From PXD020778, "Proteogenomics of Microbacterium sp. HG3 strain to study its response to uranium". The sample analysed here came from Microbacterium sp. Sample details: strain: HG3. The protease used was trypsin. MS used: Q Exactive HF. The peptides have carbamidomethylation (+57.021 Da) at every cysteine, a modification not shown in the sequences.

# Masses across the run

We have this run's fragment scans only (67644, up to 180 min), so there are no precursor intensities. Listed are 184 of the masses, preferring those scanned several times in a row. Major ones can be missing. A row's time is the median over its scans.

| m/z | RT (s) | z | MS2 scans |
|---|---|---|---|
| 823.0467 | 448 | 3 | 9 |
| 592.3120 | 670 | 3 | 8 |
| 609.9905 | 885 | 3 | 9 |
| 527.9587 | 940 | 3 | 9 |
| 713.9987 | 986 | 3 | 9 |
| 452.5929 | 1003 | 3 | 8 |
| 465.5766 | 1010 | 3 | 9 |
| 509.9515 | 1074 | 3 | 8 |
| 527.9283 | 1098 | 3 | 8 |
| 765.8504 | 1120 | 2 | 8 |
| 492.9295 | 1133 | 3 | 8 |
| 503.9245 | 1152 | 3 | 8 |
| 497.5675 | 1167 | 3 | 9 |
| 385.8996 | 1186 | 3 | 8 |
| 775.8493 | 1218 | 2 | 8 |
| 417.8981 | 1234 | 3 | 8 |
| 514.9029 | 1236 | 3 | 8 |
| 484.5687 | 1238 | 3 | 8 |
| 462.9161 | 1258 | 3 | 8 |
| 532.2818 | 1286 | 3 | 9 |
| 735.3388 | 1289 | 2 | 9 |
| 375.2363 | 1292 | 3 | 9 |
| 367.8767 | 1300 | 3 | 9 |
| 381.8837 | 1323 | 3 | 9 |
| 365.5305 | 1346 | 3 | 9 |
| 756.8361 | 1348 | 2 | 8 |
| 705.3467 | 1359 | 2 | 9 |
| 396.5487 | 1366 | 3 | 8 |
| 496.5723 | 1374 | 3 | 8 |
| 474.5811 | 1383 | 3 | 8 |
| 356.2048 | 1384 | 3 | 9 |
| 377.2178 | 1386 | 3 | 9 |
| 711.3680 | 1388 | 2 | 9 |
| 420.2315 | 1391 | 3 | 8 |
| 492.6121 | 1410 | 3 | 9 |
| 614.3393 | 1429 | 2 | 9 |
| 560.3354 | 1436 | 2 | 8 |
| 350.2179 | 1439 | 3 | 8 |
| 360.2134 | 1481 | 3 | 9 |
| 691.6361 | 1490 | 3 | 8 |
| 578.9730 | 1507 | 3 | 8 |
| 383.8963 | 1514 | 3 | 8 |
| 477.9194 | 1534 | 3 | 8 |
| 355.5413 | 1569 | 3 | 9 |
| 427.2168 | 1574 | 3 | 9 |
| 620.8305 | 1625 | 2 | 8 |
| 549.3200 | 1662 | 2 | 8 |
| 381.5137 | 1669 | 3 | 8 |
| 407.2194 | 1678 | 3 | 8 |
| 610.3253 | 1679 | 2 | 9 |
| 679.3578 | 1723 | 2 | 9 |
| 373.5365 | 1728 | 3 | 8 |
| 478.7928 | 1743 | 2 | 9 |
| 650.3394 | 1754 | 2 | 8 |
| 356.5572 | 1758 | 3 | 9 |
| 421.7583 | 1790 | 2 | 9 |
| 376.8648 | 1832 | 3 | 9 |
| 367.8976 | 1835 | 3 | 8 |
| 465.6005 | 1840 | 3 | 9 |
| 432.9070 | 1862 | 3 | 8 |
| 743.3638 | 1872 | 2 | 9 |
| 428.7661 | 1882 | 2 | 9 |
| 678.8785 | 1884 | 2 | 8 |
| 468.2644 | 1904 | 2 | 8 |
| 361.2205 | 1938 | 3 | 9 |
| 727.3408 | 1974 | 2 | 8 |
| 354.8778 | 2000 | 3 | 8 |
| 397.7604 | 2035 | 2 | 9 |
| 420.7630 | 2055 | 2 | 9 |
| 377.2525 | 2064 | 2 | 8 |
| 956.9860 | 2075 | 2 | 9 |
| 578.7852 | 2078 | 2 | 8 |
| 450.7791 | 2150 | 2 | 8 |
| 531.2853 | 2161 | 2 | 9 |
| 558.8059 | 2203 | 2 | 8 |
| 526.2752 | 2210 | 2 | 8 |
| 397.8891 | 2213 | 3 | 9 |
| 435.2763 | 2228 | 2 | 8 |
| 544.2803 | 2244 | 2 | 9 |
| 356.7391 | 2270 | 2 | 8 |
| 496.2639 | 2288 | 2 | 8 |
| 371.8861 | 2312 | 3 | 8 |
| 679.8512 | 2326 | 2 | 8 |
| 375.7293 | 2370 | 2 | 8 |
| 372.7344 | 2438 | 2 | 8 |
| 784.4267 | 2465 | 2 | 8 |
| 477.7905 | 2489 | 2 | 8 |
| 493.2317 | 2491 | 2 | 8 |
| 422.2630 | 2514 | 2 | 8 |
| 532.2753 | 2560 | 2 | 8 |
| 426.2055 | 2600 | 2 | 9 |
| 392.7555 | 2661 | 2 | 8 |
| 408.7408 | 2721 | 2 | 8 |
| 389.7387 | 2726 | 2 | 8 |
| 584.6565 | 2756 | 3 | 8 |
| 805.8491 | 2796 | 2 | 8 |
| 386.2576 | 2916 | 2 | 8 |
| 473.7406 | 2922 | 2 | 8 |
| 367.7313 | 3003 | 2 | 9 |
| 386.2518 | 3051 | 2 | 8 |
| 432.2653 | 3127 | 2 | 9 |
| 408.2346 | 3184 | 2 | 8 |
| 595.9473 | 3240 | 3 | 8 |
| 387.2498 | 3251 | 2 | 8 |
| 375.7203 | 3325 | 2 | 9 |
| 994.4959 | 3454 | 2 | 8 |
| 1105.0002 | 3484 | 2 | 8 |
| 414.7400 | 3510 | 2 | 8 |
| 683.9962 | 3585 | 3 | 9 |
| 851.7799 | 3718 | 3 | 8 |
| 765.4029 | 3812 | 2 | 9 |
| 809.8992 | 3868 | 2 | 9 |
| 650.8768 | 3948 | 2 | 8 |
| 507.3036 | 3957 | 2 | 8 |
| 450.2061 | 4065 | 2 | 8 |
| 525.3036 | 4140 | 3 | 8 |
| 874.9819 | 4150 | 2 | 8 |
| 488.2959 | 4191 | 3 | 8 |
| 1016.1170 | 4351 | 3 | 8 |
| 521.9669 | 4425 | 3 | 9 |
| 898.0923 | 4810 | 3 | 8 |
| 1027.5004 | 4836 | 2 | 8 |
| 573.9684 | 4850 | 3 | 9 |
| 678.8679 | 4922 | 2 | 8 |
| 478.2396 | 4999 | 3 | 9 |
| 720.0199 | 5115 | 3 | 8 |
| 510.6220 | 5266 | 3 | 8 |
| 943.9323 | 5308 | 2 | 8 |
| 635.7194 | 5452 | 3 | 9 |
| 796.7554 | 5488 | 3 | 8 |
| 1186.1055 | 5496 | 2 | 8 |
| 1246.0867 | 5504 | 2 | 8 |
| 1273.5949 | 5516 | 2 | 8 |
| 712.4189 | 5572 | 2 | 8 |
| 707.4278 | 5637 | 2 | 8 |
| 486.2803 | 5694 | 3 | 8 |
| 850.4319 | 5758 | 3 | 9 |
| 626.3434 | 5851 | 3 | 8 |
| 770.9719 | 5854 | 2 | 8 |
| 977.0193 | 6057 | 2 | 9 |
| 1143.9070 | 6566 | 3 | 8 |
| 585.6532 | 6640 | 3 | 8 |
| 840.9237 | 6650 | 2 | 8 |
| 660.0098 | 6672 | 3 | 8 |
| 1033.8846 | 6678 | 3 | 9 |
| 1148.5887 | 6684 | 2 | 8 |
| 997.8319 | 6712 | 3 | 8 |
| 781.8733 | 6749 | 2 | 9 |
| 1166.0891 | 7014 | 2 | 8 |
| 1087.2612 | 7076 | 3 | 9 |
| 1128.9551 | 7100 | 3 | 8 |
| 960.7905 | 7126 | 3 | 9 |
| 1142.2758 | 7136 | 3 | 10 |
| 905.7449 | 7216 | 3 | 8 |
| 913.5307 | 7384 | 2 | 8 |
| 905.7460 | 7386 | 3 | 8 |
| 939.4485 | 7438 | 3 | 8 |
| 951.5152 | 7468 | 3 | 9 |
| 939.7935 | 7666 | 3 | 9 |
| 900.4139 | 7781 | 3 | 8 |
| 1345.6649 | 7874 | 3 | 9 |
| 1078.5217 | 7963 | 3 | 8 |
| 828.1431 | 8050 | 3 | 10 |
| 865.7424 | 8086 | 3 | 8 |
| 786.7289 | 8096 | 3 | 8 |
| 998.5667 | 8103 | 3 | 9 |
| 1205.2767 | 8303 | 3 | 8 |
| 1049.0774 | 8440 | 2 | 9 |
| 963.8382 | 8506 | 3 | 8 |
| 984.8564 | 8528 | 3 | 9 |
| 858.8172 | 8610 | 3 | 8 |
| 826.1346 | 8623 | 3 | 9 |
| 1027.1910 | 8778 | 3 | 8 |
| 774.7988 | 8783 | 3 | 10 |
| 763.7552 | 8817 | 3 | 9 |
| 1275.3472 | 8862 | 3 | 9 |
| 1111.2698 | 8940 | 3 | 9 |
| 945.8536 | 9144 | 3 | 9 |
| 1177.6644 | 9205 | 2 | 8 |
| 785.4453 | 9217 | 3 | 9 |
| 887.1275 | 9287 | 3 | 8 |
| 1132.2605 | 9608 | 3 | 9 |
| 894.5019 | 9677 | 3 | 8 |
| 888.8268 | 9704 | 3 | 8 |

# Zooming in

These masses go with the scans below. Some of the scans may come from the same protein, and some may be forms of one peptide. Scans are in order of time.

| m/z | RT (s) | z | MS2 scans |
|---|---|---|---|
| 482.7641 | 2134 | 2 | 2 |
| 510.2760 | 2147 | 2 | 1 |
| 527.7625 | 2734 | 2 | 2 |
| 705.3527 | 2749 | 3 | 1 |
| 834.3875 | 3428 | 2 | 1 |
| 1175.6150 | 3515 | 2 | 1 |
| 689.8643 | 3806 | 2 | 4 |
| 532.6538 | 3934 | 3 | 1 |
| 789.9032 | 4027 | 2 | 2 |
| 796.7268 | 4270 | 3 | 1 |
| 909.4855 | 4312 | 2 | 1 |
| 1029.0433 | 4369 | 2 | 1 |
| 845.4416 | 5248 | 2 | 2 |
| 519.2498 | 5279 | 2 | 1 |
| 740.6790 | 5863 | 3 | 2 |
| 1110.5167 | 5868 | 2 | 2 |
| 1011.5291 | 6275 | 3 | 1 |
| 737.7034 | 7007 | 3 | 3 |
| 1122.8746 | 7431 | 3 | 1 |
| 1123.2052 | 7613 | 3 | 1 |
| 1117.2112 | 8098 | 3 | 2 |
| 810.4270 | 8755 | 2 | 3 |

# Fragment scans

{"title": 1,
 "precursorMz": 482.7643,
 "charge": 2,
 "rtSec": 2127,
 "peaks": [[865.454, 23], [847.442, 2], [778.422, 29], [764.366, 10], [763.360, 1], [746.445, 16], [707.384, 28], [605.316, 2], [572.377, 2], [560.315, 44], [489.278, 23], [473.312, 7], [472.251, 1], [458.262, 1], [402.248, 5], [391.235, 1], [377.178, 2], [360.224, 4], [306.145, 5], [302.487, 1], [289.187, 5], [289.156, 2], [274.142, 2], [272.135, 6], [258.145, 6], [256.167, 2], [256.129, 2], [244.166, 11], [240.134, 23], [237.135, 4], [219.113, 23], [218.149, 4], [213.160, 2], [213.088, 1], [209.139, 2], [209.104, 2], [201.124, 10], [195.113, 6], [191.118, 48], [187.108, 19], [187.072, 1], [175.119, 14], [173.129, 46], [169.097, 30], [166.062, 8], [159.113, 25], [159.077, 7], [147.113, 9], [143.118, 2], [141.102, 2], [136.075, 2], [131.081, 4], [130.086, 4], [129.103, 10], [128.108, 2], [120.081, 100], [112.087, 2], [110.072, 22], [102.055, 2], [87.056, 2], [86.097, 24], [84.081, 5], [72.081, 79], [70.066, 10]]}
Hits:
- VSAFASLNR (confident)
Protein: Chromosomal replication initiator protein DnaA (dnaA, A0ACD4B6B5, Microbacterium maritypicum)
Peak assignments:
175.119 y(1)
402.248 y(3)
489.278 y(4)
560.315 y(5)
707.384 y(6)
778.422 y(7)
865.454 y(8)
187.108 b(2)
258.145 b(3)
272.135 y(2)-NH3
472.251 y(4)-NH3
847.442 y(8)-H2O
169.097 b(2)-H2O
240.134 b(3)-H2O
159.113 a(2)
131.081 internal-SA-CO
159.077 internal-SA
173.129 internal-SL-CO
191.118 internal-AF-CO
201.124 internal-SL
219.113 internal-AF
306.145 internal-SAF
72.081 imm(V)
86.097 imm(L/I)
87.056 imm(N)
112.087 imm(R-NH3)
120.081 imm(F)

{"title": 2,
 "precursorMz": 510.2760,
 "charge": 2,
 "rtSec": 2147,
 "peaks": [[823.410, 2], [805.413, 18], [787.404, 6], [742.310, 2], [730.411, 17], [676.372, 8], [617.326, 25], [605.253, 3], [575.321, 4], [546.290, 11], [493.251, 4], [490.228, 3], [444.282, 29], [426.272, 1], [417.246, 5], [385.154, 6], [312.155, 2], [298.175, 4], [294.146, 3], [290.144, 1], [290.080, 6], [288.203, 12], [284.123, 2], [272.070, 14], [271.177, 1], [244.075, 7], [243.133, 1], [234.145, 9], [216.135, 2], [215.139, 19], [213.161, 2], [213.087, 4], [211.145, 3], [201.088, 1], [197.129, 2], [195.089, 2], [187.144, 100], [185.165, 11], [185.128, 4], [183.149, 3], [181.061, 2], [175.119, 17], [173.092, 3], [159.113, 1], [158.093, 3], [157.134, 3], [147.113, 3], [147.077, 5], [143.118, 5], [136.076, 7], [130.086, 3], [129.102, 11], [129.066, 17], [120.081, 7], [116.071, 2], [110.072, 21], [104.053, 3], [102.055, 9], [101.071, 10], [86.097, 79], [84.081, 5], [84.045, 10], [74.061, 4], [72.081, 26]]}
Hits:
- TLETMPLSK (confident)
Protein: 2-oxoisovalerate dehydrogenase subunit beta (F6W70_00385, A0A4Y4B4M5, Microbacterium maritypicum)
Peak assignments:
147.113 y(1)
234.145 y(2)
444.282 y(4)
575.321 y(5)
676.372 y(6)
805.413 y(7)
215.139 b(2)
129.102 y(1)-H2O
130.086 y(1)-NH3
216.135 y(2)-H2O
426.272 y(4)-H2O
787.404 y(7)-H2O
197.129 b(2)-H2O
74.061 a(1)
187.144 a(2)
183.149 internal-PL-CO
211.145 internal-PL
243.133 internal-LE
298.175 internal-PLS
84.045 imm(E-H2O)
84.081 imm(K-NH3)
86.097 imm(L/I)
102.055 imm(E)
104.053 imm(M)

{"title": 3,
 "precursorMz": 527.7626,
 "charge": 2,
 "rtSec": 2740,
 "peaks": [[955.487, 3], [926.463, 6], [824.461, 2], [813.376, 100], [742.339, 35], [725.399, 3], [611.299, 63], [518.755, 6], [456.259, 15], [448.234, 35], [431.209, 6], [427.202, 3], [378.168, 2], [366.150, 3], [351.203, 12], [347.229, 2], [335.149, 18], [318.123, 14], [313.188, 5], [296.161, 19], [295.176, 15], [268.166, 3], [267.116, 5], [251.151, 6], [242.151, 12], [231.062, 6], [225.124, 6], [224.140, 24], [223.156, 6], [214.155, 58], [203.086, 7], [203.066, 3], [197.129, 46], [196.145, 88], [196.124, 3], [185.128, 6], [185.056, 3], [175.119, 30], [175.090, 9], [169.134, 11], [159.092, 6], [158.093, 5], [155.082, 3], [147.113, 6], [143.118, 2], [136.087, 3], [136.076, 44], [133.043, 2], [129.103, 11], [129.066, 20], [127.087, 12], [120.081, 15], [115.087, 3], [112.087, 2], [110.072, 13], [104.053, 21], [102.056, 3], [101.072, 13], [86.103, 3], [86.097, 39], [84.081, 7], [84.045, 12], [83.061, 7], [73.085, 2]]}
Hits:
- QIAMYLCR (confident)
Protein: Chromosomal replication initiator protein DnaA (dnaA, A0ACD4B6B5, Microbacterium maritypicum)
Peak assignments:
175.119 y(1)
335.149 y(2)
448.234 y(3)
611.299 y(4)
742.339 y(5)
813.376 y(6)
926.463 y(7)
242.151 b(2)
313.188 b(3)
158.093 y(1)-NH3
318.123 y(2)-NH3
431.209 y(3)-NH3
224.140 b(2)-H2O
225.124 b(2)-NH3
295.176 b(3)-H2O
296.161 b(3)-NH3
427.202 b(4)-NH3
101.072 a(1)
214.155 a(2)
518.755 parent-H2O²⁺
175.090 internal-AM-CO
185.128 internal-IA
203.086 internal-AM
366.150 internal-AMY
84.045 imm(Q-NH3)
86.097 imm(L/I)
104.053 imm(M)
112.087 imm(R-NH3)
133.043 imm(C(cam))
136.076 imm(Y)

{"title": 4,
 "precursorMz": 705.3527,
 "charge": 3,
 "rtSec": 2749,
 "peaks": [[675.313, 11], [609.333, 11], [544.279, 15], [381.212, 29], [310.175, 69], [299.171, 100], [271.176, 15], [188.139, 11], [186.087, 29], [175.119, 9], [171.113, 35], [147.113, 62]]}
Hits:
- IGQLFGNRDHTTVMYAYK (fairly confident)
Protein: Chromosomal replication initiator protein DnaA (dnaA, A0ACD4B6B5, Microbacterium maritypicum)
Peak assignments:
147.113 y(1)
310.175 y(2)
381.212 y(3)
544.279 y(4)
675.313 y(5)
171.113 b(2)
299.171 b(3)
271.176 a(3)
186.087 internal-GQ

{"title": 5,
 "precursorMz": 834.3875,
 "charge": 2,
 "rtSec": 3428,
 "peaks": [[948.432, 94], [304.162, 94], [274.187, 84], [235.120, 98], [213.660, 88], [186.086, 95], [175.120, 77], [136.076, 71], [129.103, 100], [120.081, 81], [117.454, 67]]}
Hits:
- HPDLAWVVESDDER (fairly confident)
Protein: GNAT family N-acetyltransferase (F6W70_03395, A0AAD3X4U7, Microbacterium maritypicum)
Peak assignments:
175.120 y(1)
304.162 y(2)
948.432 y(8)
235.120 b(2)

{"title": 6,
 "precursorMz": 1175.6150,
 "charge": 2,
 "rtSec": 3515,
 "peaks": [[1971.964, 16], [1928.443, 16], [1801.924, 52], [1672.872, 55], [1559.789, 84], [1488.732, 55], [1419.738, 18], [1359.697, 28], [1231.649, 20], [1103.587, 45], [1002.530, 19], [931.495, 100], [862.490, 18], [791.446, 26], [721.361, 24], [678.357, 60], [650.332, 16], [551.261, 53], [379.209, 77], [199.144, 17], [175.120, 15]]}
Hits:
- VVVNHELAEQQTAPIAVGDFGR (confident)
Protein: Chromosomal replication initiator protein DnaA (dnaA, A0ACD4B6B5, Microbacterium maritypicum)
Peak assignments:
175.120 y(1)
379.209 y(3)
551.261 y(5)
650.332 y(6)
721.361 y(7)
931.495 y(9)
1002.530 y(10)
1103.587 y(11)
1231.649 y(12)
1359.697 y(13)
1488.732 y(14)
1559.789 y(15)
1672.872 y(16)
1801.924 y(17)
199.144 b(2)
678.357 b(6)
791.446 b(7)
862.490 b(8)
1419.738 b(13)

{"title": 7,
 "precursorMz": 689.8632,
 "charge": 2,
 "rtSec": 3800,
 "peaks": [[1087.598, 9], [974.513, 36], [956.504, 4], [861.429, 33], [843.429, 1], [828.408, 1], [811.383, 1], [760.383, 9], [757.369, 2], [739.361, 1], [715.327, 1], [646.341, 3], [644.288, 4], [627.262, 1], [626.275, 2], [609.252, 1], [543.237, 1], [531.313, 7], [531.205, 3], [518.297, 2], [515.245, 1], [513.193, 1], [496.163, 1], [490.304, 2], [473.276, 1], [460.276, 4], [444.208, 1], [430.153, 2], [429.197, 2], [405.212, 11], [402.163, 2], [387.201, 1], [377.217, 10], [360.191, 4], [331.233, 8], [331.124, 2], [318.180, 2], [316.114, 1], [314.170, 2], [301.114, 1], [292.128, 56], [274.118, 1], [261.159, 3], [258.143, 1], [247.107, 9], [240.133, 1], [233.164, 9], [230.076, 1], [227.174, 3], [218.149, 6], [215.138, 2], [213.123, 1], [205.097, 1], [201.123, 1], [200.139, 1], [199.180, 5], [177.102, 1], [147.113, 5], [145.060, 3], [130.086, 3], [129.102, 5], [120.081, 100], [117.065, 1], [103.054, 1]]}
Hits:
- SGFILTNDAELAK (confident)
Peak assignments:
147.113 y(1)
218.149 y(2)
331.233 y(3)
460.276 y(4)
531.313 y(5)
646.341 y(6)
760.383 y(7)
861.429 y(8)
974.513 y(9)
1087.598 y(10)
145.060 b(2)
292.128 b(3)
405.212 b(4)
518.297 b(5)
129.102 y(1)-H2O
130.086 y(1)-NH3
200.139 y(2)-H2O
201.123 y(2)-NH3
956.504 y(9)-H2O
274.118 b(3)-H2O
387.201 b(4)-H2O
117.065 a(2)
377.217 a(4)
490.304 a(5)
177.102 internal-GF-CO
199.180 internal-IL-CO
205.097 internal-GF
215.138 internal-LT
227.174 internal-IL
230.076 internal-ND
233.164 internal-FI-CO
261.159 internal-FI
301.114 internal-NDA
314.170 internal-AEL
316.114 internal-DAE
318.180 internal-GFI
331.124 internal-TND
402.163 internal-TNDA
429.197 internal-DAEL
430.153 internal-NDAE
444.208 internal-LTND
120.081 imm(F)

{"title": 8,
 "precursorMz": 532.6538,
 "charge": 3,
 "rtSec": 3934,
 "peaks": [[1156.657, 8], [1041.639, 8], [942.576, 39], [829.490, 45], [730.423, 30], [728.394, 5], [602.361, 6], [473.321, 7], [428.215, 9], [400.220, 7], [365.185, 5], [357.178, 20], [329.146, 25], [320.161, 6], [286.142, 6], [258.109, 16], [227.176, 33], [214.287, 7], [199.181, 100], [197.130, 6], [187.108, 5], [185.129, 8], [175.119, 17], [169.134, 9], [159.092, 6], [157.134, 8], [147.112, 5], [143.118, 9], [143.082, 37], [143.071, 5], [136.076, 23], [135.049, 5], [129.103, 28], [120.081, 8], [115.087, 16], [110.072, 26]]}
Hits:
- LLAAADVIVQEGLRK (confident)
Peak assignments:
147.112 y(1)
473.321 y(4)
602.361 y(5)
730.423 y(6)
829.490 y(7)
942.576 y(8)
1041.639 y(9)
1156.657 y(10)
227.176 b(2)
129.103 y(1)-H2O
199.181 a(2)
115.087 internal-AA-CO
143.082 internal-AA
157.134 internal-LA-CO
185.129 internal-LA
258.109 internal-QE
286.142 internal-ADV
329.146 internal-AAAD
357.178 internal-VQE
428.215 internal-QEGL

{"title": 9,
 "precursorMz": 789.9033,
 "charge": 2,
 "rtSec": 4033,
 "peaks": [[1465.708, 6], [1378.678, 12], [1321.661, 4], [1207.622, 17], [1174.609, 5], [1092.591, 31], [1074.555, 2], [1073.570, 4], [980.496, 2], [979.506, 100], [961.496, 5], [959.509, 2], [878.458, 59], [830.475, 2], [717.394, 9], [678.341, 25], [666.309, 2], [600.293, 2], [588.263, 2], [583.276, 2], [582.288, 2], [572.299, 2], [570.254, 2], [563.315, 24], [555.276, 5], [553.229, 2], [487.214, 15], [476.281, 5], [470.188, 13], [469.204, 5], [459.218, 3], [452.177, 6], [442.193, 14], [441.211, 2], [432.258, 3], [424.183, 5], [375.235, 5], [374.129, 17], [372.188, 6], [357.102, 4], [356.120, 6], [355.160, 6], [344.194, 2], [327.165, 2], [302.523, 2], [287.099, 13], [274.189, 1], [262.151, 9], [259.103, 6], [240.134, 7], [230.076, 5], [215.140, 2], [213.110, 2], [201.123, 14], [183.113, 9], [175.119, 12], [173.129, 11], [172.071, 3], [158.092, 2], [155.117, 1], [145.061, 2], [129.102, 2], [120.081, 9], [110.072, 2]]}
Hits:
- LSGNDLTSLDSTLSR (confident)
Protein: AAA family ATPase (NMQ05_09970, A0ACD4B231, Microbacterium maritypicum)
Peak assignments:
175.119 y(1)
262.151 y(2)
375.235 y(3)
476.281 y(4)
563.315 y(5)
678.341 y(6)
878.458 y(8)
979.506 y(9)
1092.591 y(10)
1207.622 y(11)
1321.661 y(12)
1378.678 y(13)
1465.708 y(14)
201.123 b(2)
372.188 b(4)
487.214 b(5)
600.293 b(6)
158.092 y(1)-NH3
961.496 y(9)-H2O
183.113 b(2)-H2O
240.134 b(3)-H2O
355.160 b(4)-NH3
469.204 b(5)-H2O
470.188 b(5)-NH3
582.288 b(6)-H2O
583.276 b(6)-NH3
173.129 a(2)
344.194 a(4)
459.218 a(5)
145.061 internal-SG
172.071 internal-GN
215.140 internal-LT
230.076 internal-ND
259.103 internal-SGN
287.099 internal-GND
374.129 internal-SGND

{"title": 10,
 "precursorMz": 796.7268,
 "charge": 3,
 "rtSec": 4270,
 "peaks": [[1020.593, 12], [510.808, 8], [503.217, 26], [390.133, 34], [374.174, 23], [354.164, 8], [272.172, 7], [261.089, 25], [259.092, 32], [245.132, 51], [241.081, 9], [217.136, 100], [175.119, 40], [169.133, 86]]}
Hits:
- IMEELPFYDDDHRLQITPR (fairly confident)
Protein: AAA family ATPase (NMQ05_09970, A0ACD4B231, Microbacterium maritypicum)
Peak assignments:
175.119 y(1)
272.172 y(2)
510.808 y(8)²⁺
245.132 b(2)
374.174 b(3)
503.217 b(4)
217.136 a(2)
241.081 internal-EE-H2O
259.092 internal-EE
261.089 internal-ME
390.133 internal-MEE

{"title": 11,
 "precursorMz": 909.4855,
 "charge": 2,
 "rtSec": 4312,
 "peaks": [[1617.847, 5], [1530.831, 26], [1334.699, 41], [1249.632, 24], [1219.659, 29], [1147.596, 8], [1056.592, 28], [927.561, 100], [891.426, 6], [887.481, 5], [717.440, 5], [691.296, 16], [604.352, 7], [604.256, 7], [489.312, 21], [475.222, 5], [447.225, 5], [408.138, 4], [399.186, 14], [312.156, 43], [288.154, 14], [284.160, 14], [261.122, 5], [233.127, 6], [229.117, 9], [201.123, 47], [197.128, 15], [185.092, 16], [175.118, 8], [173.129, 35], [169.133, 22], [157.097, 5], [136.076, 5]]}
Hits:
- SLSPVDYEPILDSVRK (tentative)
- SISPVDYEPILDSVRK (tentative)
The sequence fits with Ile and with Leu.
Protein: 2-oxoisovalerate dehydrogenase subunit beta (F6W70_00385, A0A4Y4B4M5, Microbacterium maritypicum)
Peak assignments, taking the likeliest candidate:
489.312 y(4)
604.352 y(5)
927.561 y(8)
1056.592 y(9)
1219.659 y(10)
1334.699 y(11)
1530.831 y(13)
1617.847 y(14)
201.123 b(2)
288.154 b(3)
891.426 b(8)
173.129 a(2)
157.097 internal-SP-CO
169.133 internal-PV-CO
185.092 internal-SP
197.128 internal-PV
229.117 internal-LD
284.160 internal-SPV
312.156 internal-PVD
399.186 internal-SPVD
408.138 internal-DYE
604.256 internal-PVDYE
136.076 imm(Y)

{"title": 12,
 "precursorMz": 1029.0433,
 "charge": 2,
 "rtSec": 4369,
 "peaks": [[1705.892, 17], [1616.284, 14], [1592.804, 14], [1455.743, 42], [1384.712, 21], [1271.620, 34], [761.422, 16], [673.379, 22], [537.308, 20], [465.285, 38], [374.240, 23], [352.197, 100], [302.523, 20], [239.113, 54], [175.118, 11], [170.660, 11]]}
Hits:
- THLLHAIGDYAQSLYAGVK (fairly confident)
Protein: Chromosomal replication initiator protein DnaA (dnaA, A0ACD4B6B5, Microbacterium maritypicum)
Peak assignments:
374.240 y(4)
537.308 y(5)
1271.620 y(12)
1384.712 y(13)
1455.743 y(14)
1592.804 y(15)
1705.892 y(16)
239.113 b(2)
352.197 b(3)
465.285 b(4)
673.379 b(6)

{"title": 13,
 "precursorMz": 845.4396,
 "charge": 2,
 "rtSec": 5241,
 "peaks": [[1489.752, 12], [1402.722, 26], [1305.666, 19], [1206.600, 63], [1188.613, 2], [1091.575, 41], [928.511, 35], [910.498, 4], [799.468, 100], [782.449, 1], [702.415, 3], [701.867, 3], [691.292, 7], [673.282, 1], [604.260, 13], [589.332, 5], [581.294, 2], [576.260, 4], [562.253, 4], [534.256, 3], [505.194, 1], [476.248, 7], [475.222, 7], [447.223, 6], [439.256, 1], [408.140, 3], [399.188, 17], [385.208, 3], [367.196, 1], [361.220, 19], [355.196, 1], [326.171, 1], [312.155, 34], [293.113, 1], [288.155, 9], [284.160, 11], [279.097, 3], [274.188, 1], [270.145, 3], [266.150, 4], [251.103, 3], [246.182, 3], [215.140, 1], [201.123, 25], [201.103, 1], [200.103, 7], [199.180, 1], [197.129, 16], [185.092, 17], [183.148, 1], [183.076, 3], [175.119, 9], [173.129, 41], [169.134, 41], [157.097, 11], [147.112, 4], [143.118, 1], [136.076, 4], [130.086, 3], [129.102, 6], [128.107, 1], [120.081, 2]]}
Hits:
- SLSPVDYEPILDSVR (tentative)
- SISPVDYEPILDSVR (tentative)
The sequence fits with Ile and with Leu.
Protein: 2-oxoisovalerate dehydrogenase subunit beta (F6W70_00385, A0A4Y4B4M5, Microbacterium maritypicum)
Peak assignments, taking the likeliest candidate:
175.119 y(1)
274.188 y(2)
361.220 y(3)
476.248 y(4)
589.332 y(5)
702.415 y(6)
799.468 y(7)
928.511 y(8)
1091.575 y(9)
1206.600 y(10)
1305.666 y(11)
1402.722 y(12)
701.867 y(12)²⁺
1489.752 y(13)
201.123 b(2)
288.155 b(3)
385.208 b(4)
782.449 y(7)-NH3
910.498 y(8)-H2O
270.145 b(3)-H2O
367.196 b(4)-H2O
581.294 b(6)-H2O
173.129 a(2)
157.097 internal-SP-CO
169.134 internal-PV-CO
185.092 internal-SP
197.129 internal-PV
251.103 internal-DY-CO
266.150 internal-SPV-H2O
279.097 internal-DY
284.160 internal-SPV
293.113 internal-YE
312.155 internal-PVD
399.188 internal-SPVD
408.140 internal-DYE
439.256 internal-PILD
475.222 internal-PVDY
505.194 internal-DYEP
604.260 internal-PVDYE
136.076 imm(Y)

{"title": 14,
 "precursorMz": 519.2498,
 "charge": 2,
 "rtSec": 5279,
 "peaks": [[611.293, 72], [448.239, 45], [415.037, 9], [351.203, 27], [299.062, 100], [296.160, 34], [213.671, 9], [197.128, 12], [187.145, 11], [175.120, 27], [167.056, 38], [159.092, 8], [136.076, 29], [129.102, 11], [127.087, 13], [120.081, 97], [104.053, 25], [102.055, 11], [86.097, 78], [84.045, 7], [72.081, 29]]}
Relative to scan 3, the neutral mass is about 17.03 Da lighter. Shared peaks include that scan's y(1), y(3) and y(4). Moved by the same mass: that scan's b(3) to 296.160.
Hits:
- [Gln->pyro-Glu]-QIAMYLCR (confident)
Protein: Chromosomal replication initiator protein DnaA (dnaA, A0ACD4B6B5, Microbacterium maritypicum)
Peak assignments:
175.120 y(1)
448.239 y(3)
611.293 y(4)
296.160 b(3)
84.045 a(1)
197.128 a(2)
86.097 imm(L/I)
104.053 imm(M)
136.076 imm(Y)

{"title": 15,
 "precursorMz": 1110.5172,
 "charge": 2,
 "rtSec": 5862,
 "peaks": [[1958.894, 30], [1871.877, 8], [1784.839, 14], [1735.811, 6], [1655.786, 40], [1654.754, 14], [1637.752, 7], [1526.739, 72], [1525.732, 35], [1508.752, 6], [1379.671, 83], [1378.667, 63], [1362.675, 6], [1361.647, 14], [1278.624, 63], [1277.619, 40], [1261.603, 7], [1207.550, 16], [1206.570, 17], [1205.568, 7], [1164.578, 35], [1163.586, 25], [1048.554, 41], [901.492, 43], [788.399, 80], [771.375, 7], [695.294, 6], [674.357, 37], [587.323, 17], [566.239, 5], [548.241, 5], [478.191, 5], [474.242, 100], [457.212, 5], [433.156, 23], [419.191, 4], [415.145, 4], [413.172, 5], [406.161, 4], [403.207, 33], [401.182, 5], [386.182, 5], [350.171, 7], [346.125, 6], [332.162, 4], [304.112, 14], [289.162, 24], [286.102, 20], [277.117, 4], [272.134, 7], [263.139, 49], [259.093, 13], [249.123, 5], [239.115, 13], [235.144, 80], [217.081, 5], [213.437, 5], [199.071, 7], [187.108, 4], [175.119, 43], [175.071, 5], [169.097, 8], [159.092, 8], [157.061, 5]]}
Hits:
- YVSSEEFTNDFINSIANNR (confident)
Protein: Chromosomal replication initiator protein DnaA (dnaA, A0ACD4B6B5, Microbacterium maritypicum)
Peak assignments:
175.119 y(1)
289.162 y(2)
403.207 y(3)
474.242 y(4)
587.323 y(5)
674.357 y(6)
788.399 y(7)
901.492 y(8)
1048.554 y(9)
1163.586 y(10)
1277.619 y(11)
1378.667 y(12)
1525.732 y(13)
263.139 b(2)
350.171 b(3)
566.239 b(5)
695.294 b(6)
272.134 y(2)-NH3
386.182 y(3)-NH3
457.212 y(4)-NH3
771.375 y(7)-NH3
1361.647 y(12)-NH3
1637.752 y(14)-NH3
332.162 b(3)-H2O
419.191 b(4)-H2O
548.241 b(5)-H2O
235.144 a(2)
157.061 internal-SS-H2O
169.097 internal-VS-H2O
175.071 internal-SS
187.108 internal-VS
199.071 internal-SE-H2O
217.081 internal-SE
249.123 internal-FT
259.093 internal-EE
277.117 internal-EF
286.102 internal-SSE-H2O
304.112 internal-SSE
346.125 internal-SEE
406.161 internal-EEF
433.156 internal-SSEE
478.191 internal-FTND
1278.624 y(11) M+1
1379.671 y(12) M+1

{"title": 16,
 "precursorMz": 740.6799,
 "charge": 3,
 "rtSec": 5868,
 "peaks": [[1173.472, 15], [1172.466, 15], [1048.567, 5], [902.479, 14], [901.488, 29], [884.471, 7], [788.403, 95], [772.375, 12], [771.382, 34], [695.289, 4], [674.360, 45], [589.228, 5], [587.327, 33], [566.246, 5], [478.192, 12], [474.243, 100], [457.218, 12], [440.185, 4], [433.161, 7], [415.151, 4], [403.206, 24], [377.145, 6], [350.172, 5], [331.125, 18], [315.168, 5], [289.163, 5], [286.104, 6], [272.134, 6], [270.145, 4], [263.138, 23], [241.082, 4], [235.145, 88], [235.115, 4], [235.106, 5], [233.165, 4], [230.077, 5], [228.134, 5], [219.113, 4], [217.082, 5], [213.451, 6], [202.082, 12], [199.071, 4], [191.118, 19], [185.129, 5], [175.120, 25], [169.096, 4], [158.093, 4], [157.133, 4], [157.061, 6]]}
The same neutral mass as scan 15, at another charge and at about the same time. Recurring here: that scan's y(1), y(2), y(3), y(4), y(5), y(6), y(7) and y(8).
Hits:
- YVSSEEFTNDFINSIANNR (confident)
Protein: Chromosomal replication initiator protein DnaA (dnaA, A0ACD4B6B5, Microbacterium maritypicum)
Peak assignments:
175.120 y(1)
289.163 y(2)
403.206 y(3)
474.243 y(4)
587.327 y(5)
674.360 y(6)
788.403 y(7)
901.488 y(8)
263.138 b(2)
350.172 b(3)
566.246 b(5)
695.289 b(6)
158.093 y(1)-NH3
272.134 y(2)-NH3
457.218 y(4)-NH3
771.382 y(7)-NH3
235.145 a(2)
157.133 internal-IA-CO
185.129 internal-IA
199.071 internal-SE-H2O
202.082 internal-NS
217.082 internal-SE
228.134 internal-IN
230.077 internal-ND
315.168 internal-INS
331.125 internal-TND
377.145 internal-NDF
433.161 internal-SSEE
478.192 internal-FTND

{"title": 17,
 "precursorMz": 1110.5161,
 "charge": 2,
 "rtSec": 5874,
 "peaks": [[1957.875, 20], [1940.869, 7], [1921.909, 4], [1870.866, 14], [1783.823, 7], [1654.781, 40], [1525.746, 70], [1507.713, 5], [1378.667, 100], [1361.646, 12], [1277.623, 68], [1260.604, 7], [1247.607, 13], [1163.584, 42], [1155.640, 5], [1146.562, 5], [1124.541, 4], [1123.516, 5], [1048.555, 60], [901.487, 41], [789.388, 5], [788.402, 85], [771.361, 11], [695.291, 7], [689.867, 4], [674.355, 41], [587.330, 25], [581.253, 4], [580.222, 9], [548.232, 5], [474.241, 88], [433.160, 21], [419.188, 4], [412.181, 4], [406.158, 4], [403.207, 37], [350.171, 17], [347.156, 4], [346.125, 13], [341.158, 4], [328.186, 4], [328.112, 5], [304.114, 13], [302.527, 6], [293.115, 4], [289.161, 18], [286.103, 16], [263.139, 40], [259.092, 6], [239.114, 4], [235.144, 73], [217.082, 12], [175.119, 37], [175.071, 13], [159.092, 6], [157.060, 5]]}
Same neutral mass as scan 16, in a different charge state and at about the same time. The peaks in common include that scan's y(1), y(2), y(3), y(4), y(5), y(6), y(7) and y(8).
Hits:
- YVSSEEFTNDFINSIANNR (confident)
Protein: Chromosomal replication initiator protein DnaA (dnaA, A0ACD4B6B5, Microbacterium maritypicum)
Peak assignments:
175.119 y(1)
289.161 y(2)
403.207 y(3)
474.241 y(4)
587.330 y(5)
674.355 y(6)
788.402 y(7)
901.487 y(8)
1048.555 y(9)
1163.584 y(10)
1277.623 y(11)
1378.667 y(12)
1525.746 y(13)
1654.781 y(14)
1783.823 y(15)
1870.866 y(16)
1957.875 y(17)
263.139 b(2)
350.171 b(3)
695.291 b(6)
1146.562 y(10)-NH3
1260.604 y(11)-NH3
1361.646 y(12)-NH3
1507.713 y(13)-H2O
1940.869 y(17)-NH3
419.188 b(4)-H2O
548.232 b(5)-H2O
235.144 a(2)
157.060 internal-SS-H2O
175.071 internal-SS
217.082 internal-SE
259.092 internal-EE
286.103 internal-SSE-H2O
304.114 internal-SSE
328.112 internal-SEE-H2O
346.125 internal-SEE
406.158 internal-EEF
433.160 internal-SSEE

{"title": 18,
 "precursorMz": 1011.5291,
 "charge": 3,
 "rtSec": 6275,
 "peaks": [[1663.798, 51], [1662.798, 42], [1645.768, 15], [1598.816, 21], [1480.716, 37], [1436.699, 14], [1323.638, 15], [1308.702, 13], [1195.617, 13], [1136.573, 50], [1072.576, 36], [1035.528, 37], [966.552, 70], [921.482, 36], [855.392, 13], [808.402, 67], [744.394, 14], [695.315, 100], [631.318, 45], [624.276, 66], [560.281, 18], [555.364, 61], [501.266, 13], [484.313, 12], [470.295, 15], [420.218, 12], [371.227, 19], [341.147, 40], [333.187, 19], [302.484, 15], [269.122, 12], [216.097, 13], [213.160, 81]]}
Hits: unidentified
Part of the spectrum fits: IVVTGIGATSAIGGTAPENWTNLLAGM[Oxidation]SGTR [z=3] - b(2) 213.160, y(3) 333.187, y(4) 420.218, b(5) 470.295, y(6) 624.276, y(7) 695.315, y(8) 808.402, y(9) 921.482, y(10) 1035.528, y(11) 1136.573, y(13) 1436.699, y(15) 1662.798

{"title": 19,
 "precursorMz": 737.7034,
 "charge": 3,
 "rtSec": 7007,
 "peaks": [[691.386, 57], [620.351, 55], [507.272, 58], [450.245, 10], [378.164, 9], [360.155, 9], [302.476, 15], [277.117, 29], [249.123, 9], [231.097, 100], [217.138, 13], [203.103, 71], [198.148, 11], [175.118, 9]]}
Hits:
- TEFEPWREAFNLALGGFAR (fairly confident)
Protein: AAA family ATPase (NMQ05_09970, A0ACD4B231, Microbacterium maritypicum)
Peak assignments:
175.118 y(1)
450.245 y(4)
507.272 y(5)
620.351 y(6)
691.386 y(7)
231.097 b(2)
378.164 b(3)
360.155 b(3)-H2O
203.103 a(2)
249.123 internal-EF-CO
277.117 internal-EF

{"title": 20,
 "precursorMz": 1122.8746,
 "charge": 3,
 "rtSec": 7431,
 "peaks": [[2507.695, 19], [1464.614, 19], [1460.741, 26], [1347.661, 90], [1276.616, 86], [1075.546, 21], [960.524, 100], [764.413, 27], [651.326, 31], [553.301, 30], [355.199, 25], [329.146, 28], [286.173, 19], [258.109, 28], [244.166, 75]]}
Hits:
- VVSPSTPNDAYWM[Oxidation]IQEAIASNDPVIFMEPK as its M+1 isotope (leaning)
- VVSPSTPN[Deamidated]DAYWM[Oxidation]IQEAIASNDPVIFMEPK (doubtful)
- VVSPSTPNDAYW[Oxidation]MIQEAIASNDPVIFMEPK as its M+1 isotope (doubtful)
Protein: 2-oxoisovalerate dehydrogenase subunit beta (F6W70_00385, A0A4Y4B4M5, Microbacterium maritypicum)
Peak assignments, taking the likeliest candidate:
244.166 y(2)
651.326 y(5)
764.413 y(6)
960.524 y(8)
1075.546 y(9)
1276.616 y(11)
1347.661 y(12)
1460.741 y(13)
286.173 b(3)
355.199 y(3)-H2O
553.301 b(6)-H2O
258.109 internal-QE
329.146 internal-QEA

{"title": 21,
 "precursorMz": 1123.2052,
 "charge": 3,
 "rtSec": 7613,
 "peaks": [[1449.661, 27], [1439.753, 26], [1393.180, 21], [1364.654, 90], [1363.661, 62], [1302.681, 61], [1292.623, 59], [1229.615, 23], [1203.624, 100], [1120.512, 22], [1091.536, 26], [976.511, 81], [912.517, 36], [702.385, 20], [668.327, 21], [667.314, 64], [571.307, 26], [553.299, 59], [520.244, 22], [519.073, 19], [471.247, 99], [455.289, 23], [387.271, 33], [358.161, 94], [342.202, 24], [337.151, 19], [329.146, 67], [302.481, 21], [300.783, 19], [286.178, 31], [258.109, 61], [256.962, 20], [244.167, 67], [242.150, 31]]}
Hits:
- VVSPSTPN[Deamidated]DAYWMIQEAIASNDPVIFM[Oxidation]EPK as its M+1 isotope (leaning)
- VVSPSTPNDAYWMIQEAIASNDPVIFM[Oxidation]EPK as its M+2 isotope (doubtful)
- VVSPSTPNDAYWMIQ[Deamidated]EAIASNDPVIFM[Oxidation]EPK as its M+1 isotope (doubtful)
Either deamidation, or the instrument picked a heavier isotope.
Protein: 2-oxoisovalerate dehydrogenase subunit beta (F6W70_00385, A0A4Y4B4M5, Microbacterium maritypicum)
Peak assignments, taking the likeliest candidate:
244.167 y(2)
520.244 y(4)
667.314 y(5)
976.511 y(8)
1091.536 y(9)
1292.623 y(11)
1363.661 y(12)
286.178 b(3)
571.307 b(6)
1449.661 b(13)
912.517 y(8)-CH4SO
553.299 b(6)-H2O
329.146 internal-QEA
1364.654 y(12) M+1

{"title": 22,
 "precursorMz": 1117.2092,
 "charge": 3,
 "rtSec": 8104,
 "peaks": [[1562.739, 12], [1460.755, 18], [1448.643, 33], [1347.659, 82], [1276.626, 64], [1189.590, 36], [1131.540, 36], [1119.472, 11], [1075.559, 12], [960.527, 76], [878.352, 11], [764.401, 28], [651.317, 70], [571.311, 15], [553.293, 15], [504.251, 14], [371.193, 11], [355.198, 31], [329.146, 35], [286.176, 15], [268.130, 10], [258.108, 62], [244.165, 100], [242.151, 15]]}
Hits:
- VVSPSTPNDAYWMIQEAIASNDPVIFMEPK (fairly confident)
Protein: 2-oxoisovalerate dehydrogenase subunit beta (F6W70_00385, A0A4Y4B4M5, Microbacterium maritypicum)
Peak assignments:
244.165 y(2)
504.251 y(4)
651.317 y(5)
764.401 y(6)
960.527 y(8)
1075.559 y(9)
1189.590 y(10)
1276.626 y(11)
1347.659 y(12)
1460.755 y(13)
286.176 b(3)
571.311 b(6)
1131.540 b(11)
1448.643 b(13)
355.198 y(3)-H2O
553.293 b(6)-H2O
242.151 internal-IQ
258.108 internal-QE
329.146 internal-QEA
371.193 internal-IQE

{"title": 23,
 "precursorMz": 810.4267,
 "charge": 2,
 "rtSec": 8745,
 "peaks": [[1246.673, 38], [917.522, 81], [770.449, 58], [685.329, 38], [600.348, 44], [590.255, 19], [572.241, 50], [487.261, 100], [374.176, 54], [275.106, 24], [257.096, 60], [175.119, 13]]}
Hits:
- [Acetyl]-TMVDTLFGLIPAGSR (confident)
Protein: AAA family ATPase (NMQ05_09970, A0ACD4B231, Microbacterium maritypicum)
Peak assignments:
175.119 y(1)
487.261 y(5)
600.348 y(6)
770.449 y(8)
917.522 y(9)
1246.673 y(12)
275.106 b(2)
374.176 b(3)
590.255 b(5)
257.096 b(2)-H2O
572.241 b(5)-H2O
685.329 b(6)-H2O

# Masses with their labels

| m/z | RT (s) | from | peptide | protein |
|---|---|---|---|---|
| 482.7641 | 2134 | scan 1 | VSAFASLNR | dnaA |
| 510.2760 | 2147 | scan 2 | TLETMPLSK | 2-oxoisovalerate dehydrogenase subunit beta (A0A4Y4B4M5) |
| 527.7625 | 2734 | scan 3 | QIAMYLCR | dnaA |
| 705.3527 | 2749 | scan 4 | IGQLFGNRDHTTVMYAYK | dnaA |
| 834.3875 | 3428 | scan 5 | HPDLAWVVESDDER | GNAT family N-acetyltransferase (A0AAD3X4U7) |
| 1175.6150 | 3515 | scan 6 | VVVNHELAEQQTAPIAVGDFGR | dnaA |
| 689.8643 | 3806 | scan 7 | SGFILTNDAELAK | - |
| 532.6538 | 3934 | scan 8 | LLAAADVIVQEGLRK | - |
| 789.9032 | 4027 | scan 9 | LSGNDLTSLDSTLSR | AAA family ATPase (A0ACD4B231) |
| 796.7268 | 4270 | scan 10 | IMEELPFYDDDHRLQITPR | AAA family ATPase (A0ACD4B231) |
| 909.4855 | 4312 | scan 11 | SLSPVDYEPILDSVRK (I or L uncertain) | 2-oxoisovalerate dehydrogenase subunit beta (A0A4Y4B4M5) |
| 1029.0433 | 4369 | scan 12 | THLLHAIGDYAQSLYAGVK | dnaA |
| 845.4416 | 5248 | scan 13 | SLSPVDYEPILDSVR (I or L uncertain) | 2-oxoisovalerate dehydrogenase subunit beta (A0A4Y4B4M5) |
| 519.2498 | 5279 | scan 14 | [Gln->pyro-Glu]-QIAMYLCR | dnaA |
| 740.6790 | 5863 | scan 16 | YVSSEEFTNDFINSIANNR | dnaA |
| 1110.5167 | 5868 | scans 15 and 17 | YVSSEEFTNDFINSIANNR | dnaA |
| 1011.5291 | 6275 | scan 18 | no label | - |
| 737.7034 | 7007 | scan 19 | TEFEPWREAFNLALGGFAR | AAA family ATPase (A0ACD4B231) |
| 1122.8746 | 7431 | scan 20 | VVSPSTPNDAYWM[Oxidation]IQEAIASNDPVIFMEPK as its M+1 isotope (modification uncertain) | 2-oxoisovalerate dehydrogenase subunit beta (A0A4Y4B4M5) |
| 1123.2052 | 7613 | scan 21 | VVSPSTPN[Deamidated]DAYWMIQEAIASNDPVIFM[Oxidation]EPK as its M+1 isotope (uncertain) | 2-oxoisovalerate dehydrogenase subunit beta (A0A4Y4B4M5) |
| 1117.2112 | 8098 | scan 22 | VVSPSTPNDAYWMIQEAIASNDPVIFMEPK | 2-oxoisovalerate dehydrogenase subunit beta (A0A4Y4B4M5) |
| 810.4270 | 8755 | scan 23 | [Acetyl]-TMVDTLFGLIPAGSR | AAA family ATPase (A0ACD4B231) |

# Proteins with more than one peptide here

- Scans 1, 3, 4, 6, 12, 14, 15, 16 and 17: 6 peptides of Chromosomal replication initiator protein DnaA (dnaA, A0ACD4B6B5, Microbacterium maritypicum). These scans cover residues 83-104, 173-191, 194-212, 337-345, 403-410 and 420-437 of its 463 residues.
- Scans 2, 11, 13, 20, 21 and 22: 4 peptides of 2-oxoisovalerate dehydrogenase subunit beta (F6W70_00385, A0A4Y4B4M5, Microbacterium maritypicum). These scans cover residues 2-10, 147-176 and 239-254 of its 326 residues.
- Scans 9, 10, 19 and 23: 4 peptides of AAA family ATPase (NMQ05_09970, A0ACD4B231, Microbacterium maritypicum). These scans cover residues 2-16, 501-519, 882-896 and 911-929 of its 1119 residues.